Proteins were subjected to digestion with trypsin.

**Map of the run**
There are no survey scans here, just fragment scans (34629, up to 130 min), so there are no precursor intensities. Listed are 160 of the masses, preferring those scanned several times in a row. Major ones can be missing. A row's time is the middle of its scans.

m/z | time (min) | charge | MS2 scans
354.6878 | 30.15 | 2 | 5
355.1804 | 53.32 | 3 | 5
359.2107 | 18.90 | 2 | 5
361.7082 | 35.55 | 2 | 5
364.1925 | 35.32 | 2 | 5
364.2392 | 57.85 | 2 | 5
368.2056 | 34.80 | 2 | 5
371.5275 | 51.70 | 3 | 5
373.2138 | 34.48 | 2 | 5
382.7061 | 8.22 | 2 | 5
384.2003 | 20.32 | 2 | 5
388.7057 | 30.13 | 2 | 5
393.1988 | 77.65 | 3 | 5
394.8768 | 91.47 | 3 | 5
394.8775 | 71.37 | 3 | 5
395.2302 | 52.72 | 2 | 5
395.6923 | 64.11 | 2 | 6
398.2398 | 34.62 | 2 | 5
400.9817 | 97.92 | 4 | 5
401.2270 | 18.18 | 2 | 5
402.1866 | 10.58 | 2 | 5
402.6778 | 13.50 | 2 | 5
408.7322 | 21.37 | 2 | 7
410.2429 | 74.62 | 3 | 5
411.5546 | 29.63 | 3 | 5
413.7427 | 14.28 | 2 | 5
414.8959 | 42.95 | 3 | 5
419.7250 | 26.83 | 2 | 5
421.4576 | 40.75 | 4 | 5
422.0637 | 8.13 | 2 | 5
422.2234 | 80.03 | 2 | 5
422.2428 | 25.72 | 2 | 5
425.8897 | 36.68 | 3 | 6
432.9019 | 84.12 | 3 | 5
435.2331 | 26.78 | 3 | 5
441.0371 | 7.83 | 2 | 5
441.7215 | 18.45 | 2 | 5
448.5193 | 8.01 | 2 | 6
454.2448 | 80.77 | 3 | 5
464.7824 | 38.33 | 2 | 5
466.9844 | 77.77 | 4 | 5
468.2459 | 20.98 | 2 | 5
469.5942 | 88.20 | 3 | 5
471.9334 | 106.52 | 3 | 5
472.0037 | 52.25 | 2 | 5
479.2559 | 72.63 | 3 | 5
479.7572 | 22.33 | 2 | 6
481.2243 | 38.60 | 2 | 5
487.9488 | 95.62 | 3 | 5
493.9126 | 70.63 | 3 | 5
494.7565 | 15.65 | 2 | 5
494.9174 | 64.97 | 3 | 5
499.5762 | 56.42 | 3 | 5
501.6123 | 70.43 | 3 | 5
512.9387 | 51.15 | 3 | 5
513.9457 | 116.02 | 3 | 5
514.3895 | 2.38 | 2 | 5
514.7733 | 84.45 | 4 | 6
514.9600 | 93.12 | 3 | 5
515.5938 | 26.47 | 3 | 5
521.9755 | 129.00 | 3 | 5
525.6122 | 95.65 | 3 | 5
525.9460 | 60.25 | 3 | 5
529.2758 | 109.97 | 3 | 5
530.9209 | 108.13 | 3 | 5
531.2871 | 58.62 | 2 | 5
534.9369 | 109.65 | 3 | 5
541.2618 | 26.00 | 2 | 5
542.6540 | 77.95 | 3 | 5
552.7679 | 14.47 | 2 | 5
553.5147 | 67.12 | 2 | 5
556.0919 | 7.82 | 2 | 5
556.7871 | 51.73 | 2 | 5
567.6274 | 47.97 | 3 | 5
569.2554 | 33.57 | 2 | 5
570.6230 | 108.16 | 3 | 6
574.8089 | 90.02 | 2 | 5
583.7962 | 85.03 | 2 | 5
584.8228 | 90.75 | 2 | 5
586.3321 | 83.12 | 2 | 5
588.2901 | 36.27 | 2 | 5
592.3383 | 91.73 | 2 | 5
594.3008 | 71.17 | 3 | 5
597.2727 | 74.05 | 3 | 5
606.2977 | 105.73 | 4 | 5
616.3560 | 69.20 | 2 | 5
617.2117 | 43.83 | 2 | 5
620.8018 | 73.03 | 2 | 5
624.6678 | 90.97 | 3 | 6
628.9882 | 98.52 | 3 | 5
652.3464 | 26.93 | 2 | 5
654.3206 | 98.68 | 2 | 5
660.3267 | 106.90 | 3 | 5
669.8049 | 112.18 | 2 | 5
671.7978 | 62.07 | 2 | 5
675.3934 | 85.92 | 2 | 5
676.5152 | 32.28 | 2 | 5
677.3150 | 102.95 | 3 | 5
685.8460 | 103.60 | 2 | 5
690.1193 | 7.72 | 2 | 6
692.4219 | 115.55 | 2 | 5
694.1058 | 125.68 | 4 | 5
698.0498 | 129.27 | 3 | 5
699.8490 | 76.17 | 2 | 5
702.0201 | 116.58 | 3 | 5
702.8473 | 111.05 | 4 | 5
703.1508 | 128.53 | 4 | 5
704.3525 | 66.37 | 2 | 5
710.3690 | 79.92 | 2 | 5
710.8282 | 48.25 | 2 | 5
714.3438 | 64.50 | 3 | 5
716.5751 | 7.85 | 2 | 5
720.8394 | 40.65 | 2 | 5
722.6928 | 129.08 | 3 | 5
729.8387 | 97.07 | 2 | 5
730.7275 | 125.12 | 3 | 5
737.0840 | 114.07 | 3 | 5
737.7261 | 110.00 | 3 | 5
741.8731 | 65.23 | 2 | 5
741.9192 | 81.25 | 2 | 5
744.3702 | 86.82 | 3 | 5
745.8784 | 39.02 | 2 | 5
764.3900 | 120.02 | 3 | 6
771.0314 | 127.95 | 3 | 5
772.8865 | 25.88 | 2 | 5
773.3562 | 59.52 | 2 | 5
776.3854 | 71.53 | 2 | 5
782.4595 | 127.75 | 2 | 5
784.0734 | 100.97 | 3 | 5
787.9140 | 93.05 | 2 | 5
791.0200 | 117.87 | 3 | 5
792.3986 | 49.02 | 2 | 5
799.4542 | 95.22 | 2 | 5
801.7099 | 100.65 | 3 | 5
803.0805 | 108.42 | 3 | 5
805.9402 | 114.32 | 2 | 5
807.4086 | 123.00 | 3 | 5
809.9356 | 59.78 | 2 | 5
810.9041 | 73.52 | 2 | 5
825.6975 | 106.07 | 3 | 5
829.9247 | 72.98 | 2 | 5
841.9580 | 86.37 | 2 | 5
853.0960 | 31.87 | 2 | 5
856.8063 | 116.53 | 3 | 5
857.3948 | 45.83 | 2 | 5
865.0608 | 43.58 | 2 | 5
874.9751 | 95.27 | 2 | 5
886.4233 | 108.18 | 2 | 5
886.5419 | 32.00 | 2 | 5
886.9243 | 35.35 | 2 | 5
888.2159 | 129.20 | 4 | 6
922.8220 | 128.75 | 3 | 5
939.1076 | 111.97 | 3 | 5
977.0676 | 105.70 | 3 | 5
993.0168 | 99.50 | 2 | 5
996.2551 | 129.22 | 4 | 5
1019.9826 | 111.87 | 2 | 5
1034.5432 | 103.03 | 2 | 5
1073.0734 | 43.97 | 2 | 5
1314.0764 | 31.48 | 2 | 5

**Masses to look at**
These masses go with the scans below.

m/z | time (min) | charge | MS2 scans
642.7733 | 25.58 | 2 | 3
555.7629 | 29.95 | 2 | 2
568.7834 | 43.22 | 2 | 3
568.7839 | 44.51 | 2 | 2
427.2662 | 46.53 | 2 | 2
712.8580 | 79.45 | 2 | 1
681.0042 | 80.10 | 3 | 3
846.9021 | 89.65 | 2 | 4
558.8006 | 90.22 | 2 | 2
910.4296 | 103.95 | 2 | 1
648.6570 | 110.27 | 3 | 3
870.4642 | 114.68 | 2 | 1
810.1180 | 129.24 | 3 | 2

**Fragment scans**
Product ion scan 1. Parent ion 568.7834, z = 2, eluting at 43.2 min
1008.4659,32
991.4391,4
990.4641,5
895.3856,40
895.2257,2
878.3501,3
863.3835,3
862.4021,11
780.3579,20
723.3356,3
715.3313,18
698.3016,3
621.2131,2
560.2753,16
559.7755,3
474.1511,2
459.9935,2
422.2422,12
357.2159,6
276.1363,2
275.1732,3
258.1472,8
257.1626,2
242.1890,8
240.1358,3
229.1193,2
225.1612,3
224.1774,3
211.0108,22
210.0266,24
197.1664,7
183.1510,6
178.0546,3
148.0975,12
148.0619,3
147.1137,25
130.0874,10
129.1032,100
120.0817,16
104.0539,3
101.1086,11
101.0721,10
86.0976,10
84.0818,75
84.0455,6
Proposed sequence: KLDGGEDFQK (0.99)
Peak annotations:
1008.4659,32 <y9+>
991.4391,4 <y9-NH3+>
990.4641,5 <b9+>
895.3856,40 <y8+>
895.2257,2 <none>
878.3501,3 <none>
863.3835,3 <none>
862.4021,11 <b8+>
780.3579,20 <y7+>
723.3356,3 <y6+>
715.3313,18 <b7+>
698.3016,3 <b7-NH3+>
621.2131,2 <none>
560.2753,16 <prec-NH3++>
559.7755,3 <none>
474.1511,2 <none>
459.9935,2 <none>
422.2422,12 <y3+>
357.2159,6 <b3+>
276.1363,2 <FQ internal>
275.1732,3 <y2+>
258.1472,8 <y2-NH3+>
257.1626,2 <y2-H2O+>
242.1890,8 <b2+>
240.1358,3 <none>
229.1193,2 <LD internal>
225.1612,3 <b2-NH3+>
224.1774,3 <b2-H2O+>
211.0108,22 <none>
210.0266,24 <none>
197.1664,7 <none>
183.1510,6 <none>
178.0546,3 <none>
148.0975,12 <none>
148.0619,3 <none>
147.1137,25 <y1+>
130.0874,10 <y1-NH3+>
129.1032,100 <y1-H2O+>
120.0817,16 <imm F>
104.0539,3 <none>
101.1086,11 <a1+>
101.0721,10 <imm Q>
86.0976,10 <imm L/I>
84.0818,75 <imm K-NH3>
84.0455,6 <imm E-H2O>

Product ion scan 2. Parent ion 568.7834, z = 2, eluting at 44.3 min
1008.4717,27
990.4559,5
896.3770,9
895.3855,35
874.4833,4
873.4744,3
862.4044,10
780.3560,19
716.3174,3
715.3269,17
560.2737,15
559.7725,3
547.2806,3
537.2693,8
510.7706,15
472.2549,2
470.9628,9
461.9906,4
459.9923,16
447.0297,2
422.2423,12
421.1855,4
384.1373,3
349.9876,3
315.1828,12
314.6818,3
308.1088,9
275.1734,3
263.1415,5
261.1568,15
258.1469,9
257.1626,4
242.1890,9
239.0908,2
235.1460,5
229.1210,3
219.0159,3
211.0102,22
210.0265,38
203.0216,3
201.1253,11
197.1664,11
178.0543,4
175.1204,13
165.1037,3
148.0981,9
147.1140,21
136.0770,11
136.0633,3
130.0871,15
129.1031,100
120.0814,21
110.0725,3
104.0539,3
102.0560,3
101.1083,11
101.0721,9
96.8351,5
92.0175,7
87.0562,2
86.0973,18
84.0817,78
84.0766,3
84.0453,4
Same precursor as scan 1. The peaks in common include scan 1's b8+, b9+, y1+, y2+, y3+, y7+, y8+ and y9+.
Proposed sequence: KLDGGEDFQK (0.99)
Peak annotations:
1008.4717,27 <y9+>
990.4559,5 <b9+>
896.3770,9 <none>
895.3855,35 <y8+>
874.4833,4 <none>
873.4744,3 <none>
862.4044,10 <b8+>
780.3560,19 <y7+>
716.3174,3 <none>
715.3269,17 <b7+>
560.2737,15 <prec-NH3++>
559.7725,3 <none>
547.2806,3 <none>
537.2693,8 <y4+>
510.7706,15 <none>
472.2549,2 <none>
470.9628,9 <none>
461.9906,4 <none>
459.9923,16 <none>
447.0297,2 <none>
422.2423,12 <y3+>
421.1855,4 <none>
384.1373,3 <none>
349.9876,3 <none>
315.1828,12 <none>
314.6818,3 <none>
308.1088,9 <none>
275.1734,3 <y2+>
263.1415,5 <none>
261.1568,15 <none>
258.1469,9 <y2-NH3+>
257.1626,4 <y2-H2O+>
242.1890,9 <b2+>
239.0908,2 <none>
235.1460,5 <none>
229.1210,3 <none>
219.0159,3 <none>
211.0102,22 <none>
210.0265,38 <none>
203.0216,3 <none>
201.1253,11 <none>
197.1664,11 <none>
178.0543,4 <none>
175.1204,13 <none>
165.1037,3 <none>
148.0981,9 <none>
147.1140,21 <y1+>
136.0770,11 <none>
136.0633,3 <none>
130.0871,15 <y1-NH3+>
129.1031,100 <y1-H2O+>
120.0814,21 <imm F>
110.0725,3 <none>
104.0539,3 <none>
102.0560,3 <imm E>
101.1083,11 <a1+>
101.0721,9 <imm Q>
96.8351,5 <none>
92.0175,7 <none>
87.0562,2 <none>
86.0973,18 <imm L/I>
84.0817,78 <imm K-NH3>
84.0766,3 <none>
84.0453,4 <imm E-H2O>

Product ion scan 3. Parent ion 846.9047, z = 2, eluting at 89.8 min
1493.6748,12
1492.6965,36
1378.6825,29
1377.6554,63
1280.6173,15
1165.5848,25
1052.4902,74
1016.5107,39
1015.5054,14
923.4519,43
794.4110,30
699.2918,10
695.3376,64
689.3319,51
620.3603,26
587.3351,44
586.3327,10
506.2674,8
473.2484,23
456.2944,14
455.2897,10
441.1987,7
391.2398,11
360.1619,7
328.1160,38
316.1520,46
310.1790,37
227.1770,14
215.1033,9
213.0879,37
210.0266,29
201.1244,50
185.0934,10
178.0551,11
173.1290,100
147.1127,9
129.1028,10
Proposed sequence: TVDPDLEEVGDNVYK (0.99)
Peak annotations:
1493.6748,12 <none>
1492.6965,36 <y13+>
1378.6825,29 <none>
1377.6554,63 <y12+>
1280.6173,15 <y11+>
1165.5848,25 <y10+>
1052.4902,74 <y9+>
1016.5107,39 <none>
1015.5054,14 <none>
923.4519,43 <y8+>
794.4110,30 <y7+>
699.2918,10 <none>
695.3376,64 <y6+>
689.3319,51 <y12++>
620.3603,26 <none>
587.3351,44 <none>
586.3327,10 <none>
506.2674,8 <y4-NH3+>
473.2484,23 <none>
456.2944,14 <none>
455.2897,10 <none>
441.1987,7 <DPDL internal>
391.2398,11 <none>
360.1619,7 <none>
328.1160,38 <DPD internal>
316.1520,46 <b3+>
310.1790,37 <y2+>
227.1770,14 <none>
215.1033,9 <VD internal>
213.0879,37 <DP internal>
210.0266,29 <none>
201.1244,50 <b2+>
185.0934,10 <DP-CO internal>
178.0551,11 <none>
173.1290,100 <a2+>
147.1127,9 <y1+>
129.1028,10 <y1-H2O+>

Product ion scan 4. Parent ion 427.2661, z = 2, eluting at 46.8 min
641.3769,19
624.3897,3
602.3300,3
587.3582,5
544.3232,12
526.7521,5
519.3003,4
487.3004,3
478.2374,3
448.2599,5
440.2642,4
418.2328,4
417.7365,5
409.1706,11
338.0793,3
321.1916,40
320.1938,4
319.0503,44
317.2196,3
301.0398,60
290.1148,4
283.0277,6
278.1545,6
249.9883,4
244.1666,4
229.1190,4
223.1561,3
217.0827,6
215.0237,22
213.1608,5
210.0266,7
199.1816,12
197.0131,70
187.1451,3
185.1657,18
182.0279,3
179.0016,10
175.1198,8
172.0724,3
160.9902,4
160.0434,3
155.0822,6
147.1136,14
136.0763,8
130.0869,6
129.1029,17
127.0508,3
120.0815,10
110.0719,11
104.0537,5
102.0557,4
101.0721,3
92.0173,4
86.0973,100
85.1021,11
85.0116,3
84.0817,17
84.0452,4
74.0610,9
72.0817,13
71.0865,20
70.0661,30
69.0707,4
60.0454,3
Proposed sequence: IVPGLAQR (0.95)
Peak annotations:
641.3769,19 <y6+>
624.3897,3 <none>
602.3300,3 <none>
587.3582,5 <none>
544.3232,12 <y5+>
526.7521,5 <none>
519.3003,4 <none>
487.3004,3 <y4+>
478.2374,3 <none>
448.2599,5 <none>
440.2642,4 <none>
418.2328,4 <none>
417.7365,5 <none>
409.1706,11 <none>
338.0793,3 <none>
321.1916,40 <y6++>
320.1938,4 <none>
319.0503,44 <none>
317.2196,3 <none>
301.0398,60 <none>
290.1148,4 <none>
283.0277,6 <none>
278.1545,6 <none>
249.9883,4 <none>
244.1666,4 <none>
229.1190,4 <none>
223.1561,3 <none>
217.0827,6 <none>
215.0237,22 <none>
213.1608,5 <b2+>
210.0266,7 <none>
199.1816,12 <none>
197.0131,70 <none>
187.1451,3 <none>
185.1657,18 <a2+>
182.0279,3 <none>
179.0016,10 <none>
175.1198,8 <y1+>
172.0724,3 <none>
160.9902,4 <none>
160.0434,3 <none>
155.0822,6 <none>
147.1136,14 <none>
136.0763,8 <none>
130.0869,6 <none>
129.1029,17 <none>
127.0508,3 <none>
120.0815,10 <none>
110.0719,11 <none>
104.0537,5 <none>
102.0557,4 <none>
101.0721,3 <imm Q>
92.0173,4 <none>
86.0973,100 <imm L/I>
85.1021,11 <none>
85.0116,3 <none>
84.0817,17 <none>
84.0452,4 <imm Q-NH3>
74.0610,9 <none>
72.0817,13 <imm V>
71.0865,20 <none>
70.0661,30 <imm P>
69.0707,4 <none>
60.0454,3 <none>

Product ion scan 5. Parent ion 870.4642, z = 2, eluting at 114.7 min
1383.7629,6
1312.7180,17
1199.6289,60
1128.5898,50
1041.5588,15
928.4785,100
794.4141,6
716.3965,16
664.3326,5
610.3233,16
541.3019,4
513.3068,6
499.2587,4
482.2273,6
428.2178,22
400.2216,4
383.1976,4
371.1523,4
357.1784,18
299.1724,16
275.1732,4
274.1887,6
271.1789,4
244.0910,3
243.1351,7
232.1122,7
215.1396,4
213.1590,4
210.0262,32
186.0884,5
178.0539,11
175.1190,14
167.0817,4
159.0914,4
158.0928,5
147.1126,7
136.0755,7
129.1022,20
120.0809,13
Proposed sequence: LENALASLPDIEAEVR (0.99)
Peak annotations:
1383.7629,6 <y13+>
1312.7180,17 <y12+>
1199.6289,60 <y11+>
1128.5898,50 <y10+>
1041.5588,15 <y9+>
928.4785,100 <y8+>
794.4141,6 <none>
716.3965,16 <y6+>
664.3326,5 <none>
610.3233,16 <none>
541.3019,4 <b5+>
513.3068,6 <a5+>
499.2587,4 <none>
482.2273,6 <none>
428.2178,22 <b4+>
400.2216,4 <a4+>
383.1976,4 <none>
371.1523,4 <none>
357.1784,18 <b3+>
299.1724,16 <NAL internal>
275.1732,4 <none>
274.1887,6 <y2+>
271.1789,4 <none>
244.0910,3 <none>
243.1351,7 <b2+>
232.1122,7 <none>
215.1396,4 <a2+>
213.1590,4 <none>
210.0262,32 <none>
186.0884,5 <NA internal>
178.0539,11 <none>
175.1190,14 <y1+>
167.0817,4 <none>
159.0914,4 <none>
158.0928,5 <y1-NH3+>
147.1126,7 <none>
136.0755,7 <none>
129.1022,20 <none>
120.0809,13 <none>

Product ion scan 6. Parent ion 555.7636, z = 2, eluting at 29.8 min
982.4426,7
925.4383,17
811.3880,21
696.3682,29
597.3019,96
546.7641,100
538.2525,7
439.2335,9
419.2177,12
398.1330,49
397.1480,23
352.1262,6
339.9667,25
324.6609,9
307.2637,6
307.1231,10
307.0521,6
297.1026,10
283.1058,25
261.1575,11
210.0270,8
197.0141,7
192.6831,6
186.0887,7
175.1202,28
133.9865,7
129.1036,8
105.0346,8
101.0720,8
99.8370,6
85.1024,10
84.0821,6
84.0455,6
Proposed sequence: QGNDVGTTYR (0.99)
Peak annotations:
982.4426,7 <y9+>
925.4383,17 <y8+>
811.3880,21 <y7+>
696.3682,29 <y6+>
597.3019,96 <y5+>
546.7641,100 <prec-H2O++>
538.2525,7 <none>
439.2335,9 <y3+>
419.2177,12 <none>
398.1330,49 <b4-NH3+>
397.1480,23 <b4-H2O+>
352.1262,6 <none>
339.9667,25 <none>
324.6609,9 <none>
307.2637,6 <none>
307.1231,10 <none>
307.0521,6 <none>
297.1026,10 <none>
283.1058,25 <b3-NH3+>
261.1575,11 <none>
210.0270,8 <none>
197.0141,7 <none>
192.6831,6 <none>
186.0887,7 <b2+>
175.1202,28 <y1+>
133.9865,7 <none>
129.1036,8 <none>
105.0346,8 <none>
101.0720,8 <a1+>
99.8370,6 <none>
85.1024,10 <none>
84.0821,6 <none>
84.0455,6 <imm Q-NH3>

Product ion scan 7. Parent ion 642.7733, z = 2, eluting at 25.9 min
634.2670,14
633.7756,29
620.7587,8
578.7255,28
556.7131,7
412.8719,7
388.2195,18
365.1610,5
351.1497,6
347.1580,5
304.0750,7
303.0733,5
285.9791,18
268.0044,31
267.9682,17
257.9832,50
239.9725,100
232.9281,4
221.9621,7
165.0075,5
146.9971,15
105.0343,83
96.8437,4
Proposed sequence: unknown

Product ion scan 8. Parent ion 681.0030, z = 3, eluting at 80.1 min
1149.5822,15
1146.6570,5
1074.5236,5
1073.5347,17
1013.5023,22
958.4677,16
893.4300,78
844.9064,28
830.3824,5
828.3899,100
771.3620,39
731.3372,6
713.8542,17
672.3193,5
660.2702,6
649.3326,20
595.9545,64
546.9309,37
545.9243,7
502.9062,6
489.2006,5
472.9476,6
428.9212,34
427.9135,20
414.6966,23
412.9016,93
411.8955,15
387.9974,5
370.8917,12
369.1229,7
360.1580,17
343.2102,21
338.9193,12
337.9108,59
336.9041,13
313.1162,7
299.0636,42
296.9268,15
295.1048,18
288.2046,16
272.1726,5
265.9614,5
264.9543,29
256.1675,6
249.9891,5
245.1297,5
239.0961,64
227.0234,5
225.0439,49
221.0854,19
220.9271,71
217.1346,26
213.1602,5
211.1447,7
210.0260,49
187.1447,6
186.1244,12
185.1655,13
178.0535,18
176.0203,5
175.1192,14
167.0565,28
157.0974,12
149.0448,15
Proposed sequence: VGVPFDEGNIGKPGSEDAPR (0.99)
Peak annotations:
1149.5822,15 <none>
1146.6570,5 <none>
1074.5236,5 <none>
1073.5347,17 <none>
1013.5023,22 <y10+>
958.4677,16 <none>
893.4300,78 <y17++>
844.9064,28 <y16++>
830.3824,5 <none>
828.3899,100 <y8+>
771.3620,39 <y15++>
731.3372,6 <y7+>
713.8542,17 <y14++>
672.3193,5 <none>
660.2702,6 <PFDEGN internal>
649.3326,20 <y13++>
595.9545,64 <y17+++>
546.9309,37 <none>
545.9243,7 <none>
502.9062,6 <none>
489.2006,5 <PFDE internal>
472.9476,6 <none>
428.9212,34 <none>
427.9135,20 <none>
414.6966,23 <y8++>
412.9016,93 <none>
411.8955,15 <none>
387.9974,5 <none>
370.8917,12 <none>
369.1229,7 <none>
360.1580,17 <PFD internal>
343.2102,21 <y3+>
338.9193,12 <none>
337.9108,59 <none>
336.9041,13 <none>
313.1162,7 <none>
299.0636,42 <none>
296.9268,15 <none>
295.1048,18 <none>
288.2046,16 <none>
272.1726,5 <y2+>
265.9614,5 <none>
264.9543,29 <none>
256.1675,6 <b3+>
249.9891,5 <none>
245.1297,5 <none>
239.0961,64 <none>
227.0234,5 <none>
225.0439,49 <none>
221.0854,19 <none>
220.9271,71 <none>
217.1346,26 <none>
213.1602,5 <none>
211.1447,7 <none>
210.0260,49 <none>
187.1447,6 <none>
186.1244,12 <none>
185.1655,13 <none>
178.0535,18 <none>
176.0203,5 <none>
175.1192,14 <y1+>
167.0565,28 <none>
157.0974,12 <b2+>
149.0448,15 <none>

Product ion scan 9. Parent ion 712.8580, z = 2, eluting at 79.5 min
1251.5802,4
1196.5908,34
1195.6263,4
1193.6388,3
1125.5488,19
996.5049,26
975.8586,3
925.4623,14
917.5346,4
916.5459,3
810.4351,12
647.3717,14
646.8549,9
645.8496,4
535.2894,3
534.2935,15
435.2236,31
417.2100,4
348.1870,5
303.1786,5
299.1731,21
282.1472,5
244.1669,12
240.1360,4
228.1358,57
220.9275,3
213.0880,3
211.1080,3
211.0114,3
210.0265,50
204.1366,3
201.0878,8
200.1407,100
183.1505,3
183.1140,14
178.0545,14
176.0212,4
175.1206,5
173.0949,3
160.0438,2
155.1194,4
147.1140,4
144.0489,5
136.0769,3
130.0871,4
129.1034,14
Proposed sequence: NLAEADYLVSGSGK selected as M+1 (0.99)
Peak annotations:
1251.5802,4 <none>
1196.5908,34 <y12+>
1195.6263,4 <none>
1193.6388,3 <none>
1125.5488,19 <y11+>
996.5049,26 <y10+>
975.8586,3 <none>
925.4623,14 <y9+>
917.5346,4 <none>
916.5459,3 <none>
810.4351,12 <y8+>
647.3717,14 <y7+>
646.8549,9 <none>
645.8496,4 <none>
535.2894,3 <none>
534.2935,15 <y6+>
435.2236,31 <y5+>
417.2100,4 <y5-H2O+>
348.1870,5 <y4+>
303.1786,5 <none>
299.1731,21 <b3+>
282.1472,5 <b3-NH3+>
244.1669,12 <none>
240.1360,4 <none>
228.1358,57 <b2+>
220.9275,3 <none>
213.0880,3 <none>
211.1080,3 <b2-NH3+>
211.0114,3 <none>
210.0265,50 <none>
204.1366,3 <y2+>
201.0878,8 <AE internal>
200.1407,100 <a2+>
183.1505,3 <none>
183.1140,14 <none>
178.0545,14 <none>
176.0212,4 <none>
175.1206,5 <none>
173.0949,3 <AE-CO internal>
160.0438,2 <none>
155.1194,4 <none>
147.1140,4 <y1+>
144.0489,5 <none>
136.0769,3 <imm Y>
130.0871,4 <y1-NH3+>
129.1034,14 <y1-H2O+>

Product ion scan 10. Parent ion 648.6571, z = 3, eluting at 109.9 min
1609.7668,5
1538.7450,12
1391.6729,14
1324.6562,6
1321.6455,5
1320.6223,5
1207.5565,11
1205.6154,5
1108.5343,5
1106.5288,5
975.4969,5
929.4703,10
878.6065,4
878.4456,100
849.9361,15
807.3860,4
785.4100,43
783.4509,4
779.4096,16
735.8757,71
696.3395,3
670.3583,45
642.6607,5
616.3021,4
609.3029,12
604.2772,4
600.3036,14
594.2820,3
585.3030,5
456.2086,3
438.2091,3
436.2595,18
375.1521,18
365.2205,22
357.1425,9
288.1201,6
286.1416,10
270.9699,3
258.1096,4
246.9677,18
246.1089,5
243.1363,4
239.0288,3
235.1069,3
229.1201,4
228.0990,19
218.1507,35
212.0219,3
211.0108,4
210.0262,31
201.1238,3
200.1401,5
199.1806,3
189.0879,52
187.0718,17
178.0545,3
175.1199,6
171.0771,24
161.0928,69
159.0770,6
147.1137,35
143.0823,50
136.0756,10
Proposed sequence: STGEVMGLDRDYALAFAK (0.99)
Peak annotations:
1609.7668,5 <none>
1538.7450,12 <none>
1391.6729,14 <none>
1324.6562,6 <none>
1321.6455,5 <none>
1320.6223,5 <none>
1207.5565,11 <none>
1205.6154,5 <none>
1108.5343,5 <none>
1106.5288,5 <none>
975.4969,5 <none>
929.4703,10 <none>
878.6065,4 <none>
878.4456,100 <y16++>
849.9361,15 <y15++>
807.3860,4 <none>
785.4100,43 <y14++>
783.4509,4 <y7+>
779.4096,16 <none>
735.8757,71 <y13++>
696.3395,3 <none>
670.3583,45 <y12++>
642.6607,5 <prec-H2O+++>
616.3021,4 <none>
609.3029,12 <none>
604.2772,4 <none>
600.3036,14 <none>
594.2820,3 <none>
585.3030,5 <y10++>
456.2086,3 <b5-H2O+>
438.2091,3 <none>
436.2595,18 <y4+>
375.1521,18 <b4+>
365.2205,22 <y3+>
357.1425,9 <b4-H2O+>
288.1201,6 <TGE internal>
286.1416,10 <GEV internal>
270.9699,3 <none>
258.1096,4 <none>
246.9677,18 <none>
246.1089,5 <b3+>
243.1363,4 <none>
239.0288,3 <none>
235.1069,3 <YA internal>
229.1201,4 <EV internal>
228.0990,19 <b3-H2O+>
218.1507,35 <y2+>
212.0219,3 <none>
211.0108,4 <none>
210.0262,31 <none>
201.1238,3 <y2-NH3+>
200.1401,5 <y2-H2O+>
199.1806,3 <none>
189.0879,52 <b2+>
187.0718,17 <GE internal>
178.0545,3 <none>
175.1199,6 <none>
171.0771,24 <b2-H2O+>
161.0928,69 <a2+>
159.0770,6 <TG internal>
147.1137,35 <y1+>
143.0823,50 <none>
136.0756,10 <imm Y>

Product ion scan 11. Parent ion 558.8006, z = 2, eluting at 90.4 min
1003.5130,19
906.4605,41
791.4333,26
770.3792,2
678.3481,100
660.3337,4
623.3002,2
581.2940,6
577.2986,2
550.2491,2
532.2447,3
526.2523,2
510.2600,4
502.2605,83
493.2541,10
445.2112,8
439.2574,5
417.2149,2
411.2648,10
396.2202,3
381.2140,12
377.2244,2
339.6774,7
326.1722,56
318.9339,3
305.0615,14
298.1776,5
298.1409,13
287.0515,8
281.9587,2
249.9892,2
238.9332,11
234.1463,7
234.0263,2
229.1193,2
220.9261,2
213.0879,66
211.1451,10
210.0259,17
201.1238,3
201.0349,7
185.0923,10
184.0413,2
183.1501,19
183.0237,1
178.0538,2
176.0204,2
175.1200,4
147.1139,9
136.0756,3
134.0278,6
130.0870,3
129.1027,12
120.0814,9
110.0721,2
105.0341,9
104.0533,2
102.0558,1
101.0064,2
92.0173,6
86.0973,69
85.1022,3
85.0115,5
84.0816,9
Proposed sequence: LPDLPAEFSK (0.99)
Peak annotations:
1003.5130,19 <y9+>
906.4605,41 <y8+>
791.4333,26 <y7+>
770.3792,2 <none>
678.3481,100 <y6+>
660.3337,4 <y6-H2O+>
623.3002,2 <none>
581.2940,6 <y5+>
577.2986,2 <none>
550.2491,2 <none>
532.2447,3 <PAEFS internal>
526.2523,2 <none>
510.2600,4 <y4+>
502.2605,83 <y9++>
493.2541,10 <y9-H2O++>
445.2112,8 <PAEF internal>
439.2574,5 <b4+>
417.2149,2 <none>
411.2648,10 <a4+>
396.2202,3 <y7++>
381.2140,12 <y3+>
377.2244,2 <none>
339.6774,7 <y6++>
326.1722,56 <b3+>
318.9339,3 <none>
305.0615,14 <none>
298.1776,5 <a3+>
298.1409,13 <PAE internal>
287.0515,8 <none>
281.9587,2 <none>
249.9892,2 <none>
238.9332,11 <none>
234.1463,7 <y2+>
234.0263,2 <none>
229.1193,2 <DL internal>
220.9261,2 <none>
213.0879,66 <PD internal>
211.1451,10 <b2+>
210.0259,17 <none>
201.1238,3 <DL-CO internal>
201.0349,7 <none>
185.0923,10 <PD-CO internal>
184.0413,2 <none>
183.1501,19 <a2+>
183.0237,1 <none>
178.0538,2 <none>
176.0204,2 <none>
175.1200,4 <none>
147.1139,9 <y1+>
136.0756,3 <none>
134.0278,6 <none>
130.0870,3 <y1-NH3+>
129.1027,12 <y1-H2O+>
120.0814,9 <imm F>
110.0721,2 <none>
105.0341,9 <none>
104.0533,2 <none>
102.0558,1 <imm E>
101.0064,2 <none>
92.0173,6 <none>
86.0973,69 <imm L/I>
85.1022,3 <none>
85.0115,5 <none>
84.0816,9 <imm K-NH3>

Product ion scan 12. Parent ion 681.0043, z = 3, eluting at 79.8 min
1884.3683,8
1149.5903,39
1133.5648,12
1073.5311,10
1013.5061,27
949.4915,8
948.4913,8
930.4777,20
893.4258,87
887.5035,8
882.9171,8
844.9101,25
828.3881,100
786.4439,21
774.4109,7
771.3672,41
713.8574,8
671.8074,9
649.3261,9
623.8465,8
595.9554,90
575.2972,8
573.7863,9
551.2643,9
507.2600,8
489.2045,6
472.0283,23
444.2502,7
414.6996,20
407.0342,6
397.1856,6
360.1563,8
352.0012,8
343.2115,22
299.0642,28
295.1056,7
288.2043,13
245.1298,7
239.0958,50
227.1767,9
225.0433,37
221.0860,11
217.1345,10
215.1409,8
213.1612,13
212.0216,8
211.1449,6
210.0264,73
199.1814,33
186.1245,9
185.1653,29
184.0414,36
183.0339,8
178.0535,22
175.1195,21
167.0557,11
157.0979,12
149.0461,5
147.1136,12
Same precursor as scan 8 and at about the same time. Recurring here: scan 8's y8++, y10+, y13++, y14++, y15++, y16++, y17++ and y17+++.
Proposed sequence: VGVPFDEGNIGKPGSEDAPR (0.99)
Peak annotations:
1884.3683,8 <none>
1149.5903,39 <none>
1133.5648,12 <none>
1073.5311,10 <none>
1013.5061,27 <y10+>
949.4915,8 <none>
948.4913,8 <none>
930.4777,20 <none>
893.4258,87 <y17++>
887.5035,8 <none>
882.9171,8 <none>
844.9101,25 <y16++>
828.3881,100 <y8+>
786.4439,21 <none>
774.4109,7 <none>
771.3672,41 <y15++>
713.8574,8 <y14++>
671.8074,9 <none>
649.3261,9 <y13++>
623.8465,8 <none>
595.9554,90 <y17+++>
575.2972,8 <none>
573.7863,9 <none>
551.2643,9 <none>
507.2600,8 <y10++>
489.2045,6 <none>
472.0283,23 <none>
444.2502,7 <none>
414.6996,20 <y8++>
407.0342,6 <none>
397.1856,6 <none>
360.1563,8 <PFD internal>
352.0012,8 <none>
343.2115,22 <y3+>
299.0642,28 <none>
295.1056,7 <none>
288.2043,13 <none>
245.1298,7 <none>
239.0958,50 <none>
227.1767,9 <none>
225.0433,37 <none>
221.0860,11 <none>
217.1345,10 <none>
215.1409,8 <none>
213.1612,13 <none>
212.0216,8 <none>
211.1449,6 <none>
210.0264,73 <none>
199.1814,33 <none>
186.1245,9 <none>
185.1653,29 <none>
184.0414,36 <none>
183.0339,8 <none>
178.0535,22 <none>
175.1195,21 <y1+>
167.0557,11 <none>
157.0979,12 <b2+>
149.0461,5 <none>
147.1136,12 <none>

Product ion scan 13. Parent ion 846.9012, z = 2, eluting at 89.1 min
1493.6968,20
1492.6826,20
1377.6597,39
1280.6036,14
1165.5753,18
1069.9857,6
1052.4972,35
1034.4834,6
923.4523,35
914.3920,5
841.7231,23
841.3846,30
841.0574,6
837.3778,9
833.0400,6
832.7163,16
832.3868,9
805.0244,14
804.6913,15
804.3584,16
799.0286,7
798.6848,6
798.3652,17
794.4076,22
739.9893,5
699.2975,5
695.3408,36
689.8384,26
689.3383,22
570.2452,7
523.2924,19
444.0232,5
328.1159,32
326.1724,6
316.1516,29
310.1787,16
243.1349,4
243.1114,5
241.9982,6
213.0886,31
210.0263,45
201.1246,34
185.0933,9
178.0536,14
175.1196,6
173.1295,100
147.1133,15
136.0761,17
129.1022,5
The same precursor as scan 3. Shared peaks include that scan's y7+, y8+, y9+, y10+, y11+, y12+, y12++ and y13+.
Proposed sequence: TVDPDLEEVGDNVYK (0.99)
Peak annotations:
1493.6968,20 <y13+ 13C>
1492.6826,20 <y13+>
1377.6597,39 <y12+>
1280.6036,14 <y11+>
1165.5753,18 <y10+>
1069.9857,6 <none>
1052.4972,35 <y9+>
1034.4834,6 <y9-H2O+>
923.4523,35 <y8+>
914.3920,5 <none>
841.7231,23 <none>
841.3846,30 <none>
841.0574,6 <none>
837.3778,9 <none>
833.0400,6 <none>
832.7163,16 <none>
832.3868,9 <none>
805.0244,14 <none>
804.6913,15 <none>
804.3584,16 <none>
799.0286,7 <none>
798.6848,6 <none>
798.3652,17 <none>
794.4076,22 <y7+>
739.9893,5 <none>
699.2975,5 <none>
695.3408,36 <y6+>
689.8384,26 <y12++ 13C>
689.3383,22 <y12++>
570.2452,7 <none>
523.2924,19 <y4+>
444.0232,5 <none>
328.1159,32 <DPD internal>
326.1724,6 <PDL internal>
316.1516,29 <b3+>
310.1787,16 <y2+>
243.1349,4 <LE internal>
243.1114,5 <none>
241.9982,6 <none>
213.0886,31 <DP internal>
210.0263,45 <none>
201.1246,34 <b2+>
185.0933,9 <DP-CO internal>
178.0536,14 <none>
175.1196,6 <none>
173.1295,100 <a2+>
147.1133,15 <y1+>
136.0761,17 <imm Y>
129.1022,5 <y1-H2O+>

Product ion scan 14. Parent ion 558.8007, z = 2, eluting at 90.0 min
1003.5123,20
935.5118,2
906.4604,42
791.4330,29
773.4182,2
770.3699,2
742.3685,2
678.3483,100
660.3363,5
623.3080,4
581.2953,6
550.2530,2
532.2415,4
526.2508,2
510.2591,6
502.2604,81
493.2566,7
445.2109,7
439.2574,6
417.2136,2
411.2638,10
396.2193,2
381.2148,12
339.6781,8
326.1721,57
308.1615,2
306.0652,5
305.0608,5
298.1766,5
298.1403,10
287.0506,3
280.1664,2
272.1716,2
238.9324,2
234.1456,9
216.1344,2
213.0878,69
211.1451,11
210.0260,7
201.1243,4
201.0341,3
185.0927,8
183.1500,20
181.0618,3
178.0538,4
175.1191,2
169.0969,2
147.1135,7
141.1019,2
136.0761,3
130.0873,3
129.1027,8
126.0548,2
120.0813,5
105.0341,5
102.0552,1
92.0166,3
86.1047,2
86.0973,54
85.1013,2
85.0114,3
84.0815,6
The same precursor as scan 11 and at about the same time. Shared peaks include that scan's y5+, y6+, y6++, y7+, y7++, y8+, y9+ and y9++.
Proposed sequence: LPDLPAEFSK (0.99)
Peak annotations:
1003.5123,20 <y9+>
935.5118,2 <none>
906.4604,42 <y8+>
791.4330,29 <y7+>
773.4182,2 <y7-H2O+>
770.3699,2 <none>
742.3685,2 <none>
678.3483,100 <y6+>
660.3363,5 <y6-H2O+>
623.3080,4 <PDLPAE internal>
581.2953,6 <y5+>
550.2530,2 <none>
532.2415,4 <PAEFS internal>
526.2508,2 <none>
510.2591,6 <y4+>
502.2604,81 <y9++>
493.2566,7 <y9-H2O++>
445.2109,7 <PAEF internal>
439.2574,6 <b4+>
417.2136,2 <none>
411.2638,10 <a4+>
396.2193,2 <y7++>
381.2148,12 <y3+>
339.6781,8 <y6++>
326.1721,57 <b3+>
308.1615,2 <b3-H2O+>
306.0652,5 <none>
305.0608,5 <none>
298.1766,5 <a3+>
298.1403,10 <PAE internal>
287.0506,3 <none>
280.1664,2 <none>
272.1716,2 <none>
238.9324,2 <none>
234.1456,9 <y2+>
216.1344,2 <y2-H2O+>
213.0878,69 <PD internal>
211.1451,11 <b2+>
210.0260,7 <none>
201.1243,4 <none>
201.0341,3 <none>
185.0927,8 <PD-CO internal>
183.1500,20 <a2+>
181.0618,3 <none>
178.0538,4 <none>
175.1191,2 <none>
169.0969,2 <PA internal>
147.1135,7 <y1+>
141.1019,2 <PA-CO internal>
136.0761,3 <none>
130.0873,3 <y1-NH3+>
129.1027,8 <y1-H2O+>
126.0548,2 <none>
120.0813,5 <imm F>
105.0341,5 <none>
102.0552,1 <imm E>
92.0166,3 <none>
86.1047,2 <none>
86.0973,54 <imm L/I>
85.1013,2 <none>
85.0114,3 <none>
84.0815,6 <imm K-NH3>

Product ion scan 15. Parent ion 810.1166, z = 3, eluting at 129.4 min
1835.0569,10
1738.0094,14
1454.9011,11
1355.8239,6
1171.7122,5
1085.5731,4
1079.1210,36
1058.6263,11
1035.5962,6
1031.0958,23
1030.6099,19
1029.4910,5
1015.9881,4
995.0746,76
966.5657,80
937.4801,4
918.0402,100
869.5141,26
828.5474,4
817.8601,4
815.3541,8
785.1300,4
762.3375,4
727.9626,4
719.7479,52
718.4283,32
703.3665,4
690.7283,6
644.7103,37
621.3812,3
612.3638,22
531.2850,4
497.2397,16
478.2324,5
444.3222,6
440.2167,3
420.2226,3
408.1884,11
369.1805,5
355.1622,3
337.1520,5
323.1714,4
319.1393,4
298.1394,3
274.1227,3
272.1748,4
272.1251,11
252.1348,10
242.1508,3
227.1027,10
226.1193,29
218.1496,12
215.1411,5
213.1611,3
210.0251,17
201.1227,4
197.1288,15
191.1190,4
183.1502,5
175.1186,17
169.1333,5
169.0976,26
Proposed sequence: AAEPAGPPPADVALLTEIRDLLAK (0.99)
Peak annotations:
1835.0569,10 <y17+>
1738.0094,14 <y16+>
1454.9011,11 <y13+>
1355.8239,6 <y12+>
1171.7122,5 <y10+>
1085.5731,4 <none>
1079.1210,36 <y21++>
1058.6263,11 <y9+>
1035.5962,6 <none>
1031.0958,23 <none>
1030.6099,19 <y20++>
1029.4910,5 <none>
1015.9881,4 <none>
995.0746,76 <y19++>
966.5657,80 <y18++>
937.4801,4 <none>
918.0402,100 <y17++>
869.5141,26 <y16++>
828.5474,4 <y7+>
817.8601,4 <none>
815.3541,8 <none>
785.1300,4 <none>
762.3375,4 <none>
727.9626,4 <y13++>
719.7479,52 <y21+++>
718.4283,32 <none>
703.3665,4 <none>
690.7283,6 <none>
644.7103,37 <none>
621.3812,3 <none>
612.3638,22 <none>
531.2850,4 <none>
497.2397,16 <b6+>
478.2324,5 <PPPAD internal>
444.3222,6 <y4+>
440.2167,3 <b5+>
420.2226,3 <none>
408.1884,11 <none>
369.1805,5 <b4+>
355.1622,3 <EPAG internal>
337.1520,5 <none>
323.1714,4 <PAGP internal>
319.1393,4 <none>
298.1394,3 <AEP internal>
274.1227,3 <none>
272.1748,4 <none>
272.1251,11 <b3+>
252.1348,10 <GPP internal>
242.1508,3 <none>
227.1027,10 <EP internal>
226.1193,29 <PAG internal>
218.1496,12 <y2+>
215.1411,5 <LT internal>
213.1611,3 <none>
210.0251,17 <none>
201.1227,4 <y2-NH3+>
197.1288,15 <LT-H2O internal>
191.1190,4 <none>
183.1502,5 <none>
175.1186,17 <none>
169.1333,5 <none>
169.0976,26 <PA internal>

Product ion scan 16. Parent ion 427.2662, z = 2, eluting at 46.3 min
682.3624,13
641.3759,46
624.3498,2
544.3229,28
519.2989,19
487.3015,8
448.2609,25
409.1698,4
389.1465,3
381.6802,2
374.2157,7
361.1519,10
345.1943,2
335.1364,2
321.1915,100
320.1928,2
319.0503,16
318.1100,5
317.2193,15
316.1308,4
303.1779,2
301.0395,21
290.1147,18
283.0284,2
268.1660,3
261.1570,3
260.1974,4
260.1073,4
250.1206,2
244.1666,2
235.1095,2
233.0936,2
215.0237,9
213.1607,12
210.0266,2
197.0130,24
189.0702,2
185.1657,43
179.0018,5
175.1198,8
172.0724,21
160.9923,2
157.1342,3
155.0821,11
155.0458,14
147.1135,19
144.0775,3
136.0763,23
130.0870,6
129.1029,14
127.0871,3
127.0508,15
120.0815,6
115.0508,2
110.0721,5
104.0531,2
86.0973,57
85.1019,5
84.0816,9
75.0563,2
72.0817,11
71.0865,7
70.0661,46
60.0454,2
The same precursor as scan 4 and at about the same time. Recurring here: that scan's b2+, y1+, y4+, y5+, y6+ and y6++.
Proposed sequence: IVPGLAQR (0.99)
Peak annotations:
682.3624,13 <none>
641.3759,46 <y6+>
624.3498,2 <y6-NH3+>
544.3229,28 <y5+>
519.2989,19 <none>
487.3015,8 <y4+>
448.2609,25 <none>
409.1698,4 <none>
389.1465,3 <none>
381.6802,2 <none>
374.2157,7 <y3+>
361.1519,10 <none>
345.1943,2 <none>
335.1364,2 <none>
321.1915,100 <y6++>
320.1928,2 <none>
319.0503,16 <none>
318.1100,5 <none>
317.2193,15 <none>
316.1308,4 <none>
303.1779,2 <y2+>
301.0395,21 <none>
290.1147,18 <none>
283.0284,2 <none>
268.1660,3 <PGL internal>
261.1570,3 <none>
260.1974,4 <none>
260.1073,4 <none>
250.1206,2 <none>
244.1666,2 <none>
235.1095,2 <none>
233.0936,2 <none>
215.0237,9 <none>
213.1607,12 <b2+>
210.0266,2 <none>
197.0130,24 <none>
189.0702,2 <none>
185.1657,43 <a2+>
179.0018,5 <none>
175.1198,8 <y1+>
172.0724,21 <none>
160.9923,2 <none>
157.1342,3 <none>
155.0821,11 <PG internal>
155.0458,14 <none>
147.1135,19 <none>
144.0775,3 <none>
136.0763,23 <none>
130.0870,6 <none>
129.1029,14 <none>
127.0871,3 <PG-CO internal>
127.0508,15 <none>
120.0815,6 <none>
115.0508,2 <none>
110.0721,5 <none>
104.0531,2 <none>
86.0973,57 <imm L/I>
85.1019,5 <none>
84.0816,9 <none>
75.0563,2 <none>
72.0817,11 <imm V>
71.0865,7 <none>
70.0661,46 <imm P>
60.0454,2 <none>
Probable co-eluting peptide: GNYAMGIK/2 at m/z 427.22, with y1+ = 147.1135, b2+ = 172.0724, y2+ = 260.1974, y3+ = 317.2193, b3+ = 335.1364, y4+ = 448.2609, y5+ = 519.2989, y6+ = 682.3624

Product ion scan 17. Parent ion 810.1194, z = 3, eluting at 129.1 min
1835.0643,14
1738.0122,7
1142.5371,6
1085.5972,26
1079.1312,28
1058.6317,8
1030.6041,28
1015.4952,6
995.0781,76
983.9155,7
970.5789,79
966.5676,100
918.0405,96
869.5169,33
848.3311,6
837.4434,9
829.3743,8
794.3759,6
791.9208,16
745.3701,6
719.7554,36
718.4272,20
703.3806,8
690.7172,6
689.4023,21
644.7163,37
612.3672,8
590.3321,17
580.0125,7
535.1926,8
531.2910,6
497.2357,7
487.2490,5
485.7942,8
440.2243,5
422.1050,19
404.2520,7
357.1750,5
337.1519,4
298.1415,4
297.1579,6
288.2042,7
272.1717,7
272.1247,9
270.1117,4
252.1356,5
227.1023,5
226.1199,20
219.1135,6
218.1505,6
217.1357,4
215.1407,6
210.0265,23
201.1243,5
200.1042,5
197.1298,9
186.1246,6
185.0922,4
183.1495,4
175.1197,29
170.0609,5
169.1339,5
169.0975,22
The same precursor as scan 15 and at about the same time. The peaks in common include scan 15's y16++, y17+, y17++, y18++, y19++, y20++, y21++ and y21+++.
Proposed sequence: AAEPAGPPPADVALLTEIRDLLAK (0.90)
Peak annotations:
1835.0643,14 <y17+>
1738.0122,7 <y16+>
1142.5371,6 <none>
1085.5972,26 <none>
1079.1312,28 <y21++>
1058.6317,8 <y9+>
1030.6041,28 <y20++>
1015.4952,6 <none>
995.0781,76 <y19++>
983.9155,7 <none>
970.5789,79 <none>
966.5676,100 <y18++>
918.0405,96 <y17++>
869.5169,33 <y16++>
848.3311,6 <none>
837.4434,9 <none>
829.3743,8 <none>
794.3759,6 <none>
791.9208,16 <none>
745.3701,6 <none>
719.7554,36 <y21+++>
718.4272,20 <none>
703.3806,8 <none>
690.7172,6 <none>
689.4023,21 <none>
644.7163,37 <none>
612.3672,8 <none>
590.3321,17 <none>
580.0125,7 <none>
535.1926,8 <none>
531.2910,6 <none>
497.2357,7 <b6+>
487.2490,5 <none>
485.7942,8 <none>
440.2243,5 <b5+>
422.1050,19 <none>
404.2520,7 <none>
357.1750,5 <none>
337.1519,4 <none>
298.1415,4 <AEP internal>
297.1579,6 <none>
288.2042,7 <none>
272.1717,7 <none>
272.1247,9 <b3+>
270.1117,4 <none>
252.1356,5 <GPP internal>
227.1023,5 <EP internal>
226.1199,20 <PAG internal>
219.1135,6 <none>
218.1505,6 <y2+>
217.1357,4 <none>
215.1407,6 <LT internal>
210.0265,23 <none>
201.1243,5 <y2-NH3+>
200.1042,5 <none>
197.1298,9 <LT-H2O internal>
186.1246,6 <none>
185.0922,4 <none>
183.1495,4 <none>
175.1197,29 <none>
170.0609,5 <none>
169.1339,5 <none>
169.0975,22 <PA internal>

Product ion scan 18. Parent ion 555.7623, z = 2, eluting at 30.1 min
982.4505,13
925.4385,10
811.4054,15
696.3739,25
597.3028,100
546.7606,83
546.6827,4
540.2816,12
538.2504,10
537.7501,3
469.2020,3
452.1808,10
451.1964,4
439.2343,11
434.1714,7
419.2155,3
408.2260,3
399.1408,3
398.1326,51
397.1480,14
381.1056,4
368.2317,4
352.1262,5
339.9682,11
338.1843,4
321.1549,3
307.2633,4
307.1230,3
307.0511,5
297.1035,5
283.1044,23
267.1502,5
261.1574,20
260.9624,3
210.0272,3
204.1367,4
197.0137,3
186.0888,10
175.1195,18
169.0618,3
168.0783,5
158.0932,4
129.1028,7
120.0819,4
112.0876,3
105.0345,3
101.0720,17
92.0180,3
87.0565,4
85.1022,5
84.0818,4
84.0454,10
The same precursor as scan 6 and at about the same time. Recurring here: scan 6's b2+, y1+, y3+, y5+, y6+, y7+, y8+ and y9+.
Proposed sequence: QGNDVGTTYR (0.99)
Peak annotations:
982.4505,13 <y9+>
925.4385,10 <y8+>
811.4054,15 <y7+>
696.3739,25 <y6+>
597.3028,100 <y5+>
546.7606,83 <prec-H2O++>
546.6827,4 <none>
540.2816,12 <y4+>
538.2504,10 <none>
537.7501,3 <none>
469.2020,3 <none>
452.1808,10 <none>
451.1964,4 <none>
439.2343,11 <y3+>
434.1714,7 <none>
419.2155,3 <none>
408.2260,3 <none>
399.1408,3 <none>
398.1326,51 <b4-NH3+>
397.1480,14 <b4-H2O+>
381.1056,4 <none>
368.2317,4 <none>
352.1262,5 <none>
339.9682,11 <none>
338.1843,4 <y2+>
321.1549,3 <y2-NH3+>
307.2633,4 <none>
307.1230,3 <none>
307.0511,5 <none>
297.1035,5 <none>
283.1044,23 <b3-NH3+>
267.1502,5 <none>
261.1574,20 <none>
260.9624,3 <none>
210.0272,3 <none>
204.1367,4 <none>
197.0137,3 <none>
186.0888,10 <b2+>
175.1195,18 <y1+>
169.0618,3 <b2-NH3+>
168.0783,5 <b2-H2O+>
158.0932,4 <a2+>
129.1028,7 <none>
120.0819,4 <none>
112.0876,3 <imm R-NH3>
105.0345,3 <none>
101.0720,17 <a1+>
92.0180,3 <none>
87.0565,4 <imm N>
85.1022,5 <none>
84.0818,4 <none>
84.0454,10 <imm Q-NH3>

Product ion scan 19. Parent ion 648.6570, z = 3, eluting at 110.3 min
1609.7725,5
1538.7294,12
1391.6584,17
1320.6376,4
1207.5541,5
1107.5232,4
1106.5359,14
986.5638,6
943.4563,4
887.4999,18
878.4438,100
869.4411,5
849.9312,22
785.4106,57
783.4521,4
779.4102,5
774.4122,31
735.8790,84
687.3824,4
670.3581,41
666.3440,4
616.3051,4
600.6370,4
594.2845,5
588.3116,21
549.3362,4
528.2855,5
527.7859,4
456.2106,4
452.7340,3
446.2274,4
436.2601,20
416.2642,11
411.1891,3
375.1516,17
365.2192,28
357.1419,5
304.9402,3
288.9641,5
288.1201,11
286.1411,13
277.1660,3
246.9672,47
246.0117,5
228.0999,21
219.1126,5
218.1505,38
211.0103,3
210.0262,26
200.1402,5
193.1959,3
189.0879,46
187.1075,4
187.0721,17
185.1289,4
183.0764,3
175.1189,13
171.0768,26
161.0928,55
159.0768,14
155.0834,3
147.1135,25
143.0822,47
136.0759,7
The same precursor as scan 10 and at about the same time. Shared peaks include that scan's y3+, y4+, y7+, y12++, y13++, y14++, y15++ and y16++.
Proposed sequence: STGEVMGLDRDYALAFAK (0.99)
Peak annotations:
1609.7725,5 <none>
1538.7294,12 <none>
1391.6584,17 <none>
1320.6376,4 <none>
1207.5541,5 <none>
1107.5232,4 <none>
1106.5359,14 <none>
986.5638,6 <none>
943.4563,4 <none>
887.4999,18 <none>
878.4438,100 <y16++>
869.4411,5 <y16-H2O++>
849.9312,22 <y15++>
785.4106,57 <y14++>
783.4521,4 <y7+>
779.4102,5 <none>
774.4122,31 <none>
735.8790,84 <y13++>
687.3824,4 <none>
670.3581,41 <y12++>
666.3440,4 <none>
616.3051,4 <none>
600.6370,4 <none>
594.2845,5 <none>
588.3116,21 <none>
549.3362,4 <y5+>
528.2855,5 <y9++ 13C>
527.7859,4 <y9++>
456.2106,4 <b5-H2O+>
452.7340,3 <none>
446.2274,4 <none>
436.2601,20 <y4+>
416.2642,11 <none>
411.1891,3 <none>
375.1516,17 <b4+>
365.2192,28 <y3+>
357.1419,5 <b4-H2O+>
304.9402,3 <none>
288.9641,5 <none>
288.1201,11 <TGE internal>
286.1411,13 <GEV internal>
277.1660,3 <none>
246.9672,47 <none>
246.0117,5 <none>
228.0999,21 <b3-H2O+>
219.1126,5 <AF internal>
218.1505,38 <y2+>
211.0103,3 <none>
210.0262,26 <none>
200.1402,5 <y2-H2O+>
193.1959,3 <none>
189.0879,46 <b2+>
187.1075,4 <none>
187.0721,17 <GE internal>
185.1289,4 <AL internal>
183.0764,3 <none>
175.1189,13 <none>
171.0768,26 <b2-H2O+>
161.0928,55 <a2+>
159.0768,14 <TG internal>
155.0834,3 <none>
147.1135,25 <y1+>
143.0822,47 <none>
136.0759,7 <imm Y>

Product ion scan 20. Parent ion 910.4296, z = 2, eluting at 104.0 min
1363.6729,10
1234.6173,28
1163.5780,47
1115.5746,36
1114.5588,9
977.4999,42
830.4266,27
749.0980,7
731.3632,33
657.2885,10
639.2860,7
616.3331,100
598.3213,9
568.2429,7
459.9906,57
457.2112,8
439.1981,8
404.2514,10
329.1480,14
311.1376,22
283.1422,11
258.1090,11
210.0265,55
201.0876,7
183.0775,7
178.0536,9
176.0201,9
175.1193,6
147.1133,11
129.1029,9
Proposed sequence: EAGAQEAWFVDPDGTVK (0.99)
Peak annotations:
1363.6729,10 <y12+>
1234.6173,28 <y11+>
1163.5780,47 <y10+>
1115.5746,36 <none>
1114.5588,9 <none>
977.4999,42 <y9+>
830.4266,27 <y8+>
749.0980,7 <none>
731.3632,33 <y7+>
657.2885,10 <b7+>
639.2860,7 <b7-H2O+>
616.3331,100 <y6+>
598.3213,9 <y6-H2O+>
568.2429,7 <b6-H2O+>
459.9906,57 <none>
457.2112,8 <b5+>
439.1981,8 <b5-H2O+>
404.2514,10 <y4+>
329.1480,14 <b4+>
311.1376,22 <b4-H2O+>
283.1422,11 <none>
258.1090,11 <b3+>
210.0265,55 <none>
201.0876,7 <b2+>
183.0775,7 <b2-H2O+>
178.0536,9 <none>
176.0201,9 <none>
175.1193,6 <none>
147.1133,11 <y1+>
129.1029,9 <y1-H2O+>

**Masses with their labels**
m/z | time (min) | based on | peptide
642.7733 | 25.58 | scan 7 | unlabelled
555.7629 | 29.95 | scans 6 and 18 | QGNDVGTTYR
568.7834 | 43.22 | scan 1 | KLDGGEDFQK
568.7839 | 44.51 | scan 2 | KLDGGEDFQK
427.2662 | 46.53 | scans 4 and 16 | IVPGLAQR
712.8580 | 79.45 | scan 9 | NLAEADYLVSGSGK selected as M+1
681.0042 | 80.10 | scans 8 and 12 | VGVPFDEGNIGKPGSEDAPR
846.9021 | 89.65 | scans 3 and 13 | TVDPDLEEVGDNVYK
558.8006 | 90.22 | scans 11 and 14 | LPDLPAEFSK
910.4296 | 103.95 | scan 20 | EAGAQEAWFVDPDGTVK
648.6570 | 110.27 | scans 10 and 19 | STGEVMGLDRDYALAFAK
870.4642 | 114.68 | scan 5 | LENALASLPDIEAEVR
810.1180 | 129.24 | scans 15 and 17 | AAEPAGPPPADVALLTEIRDLLAK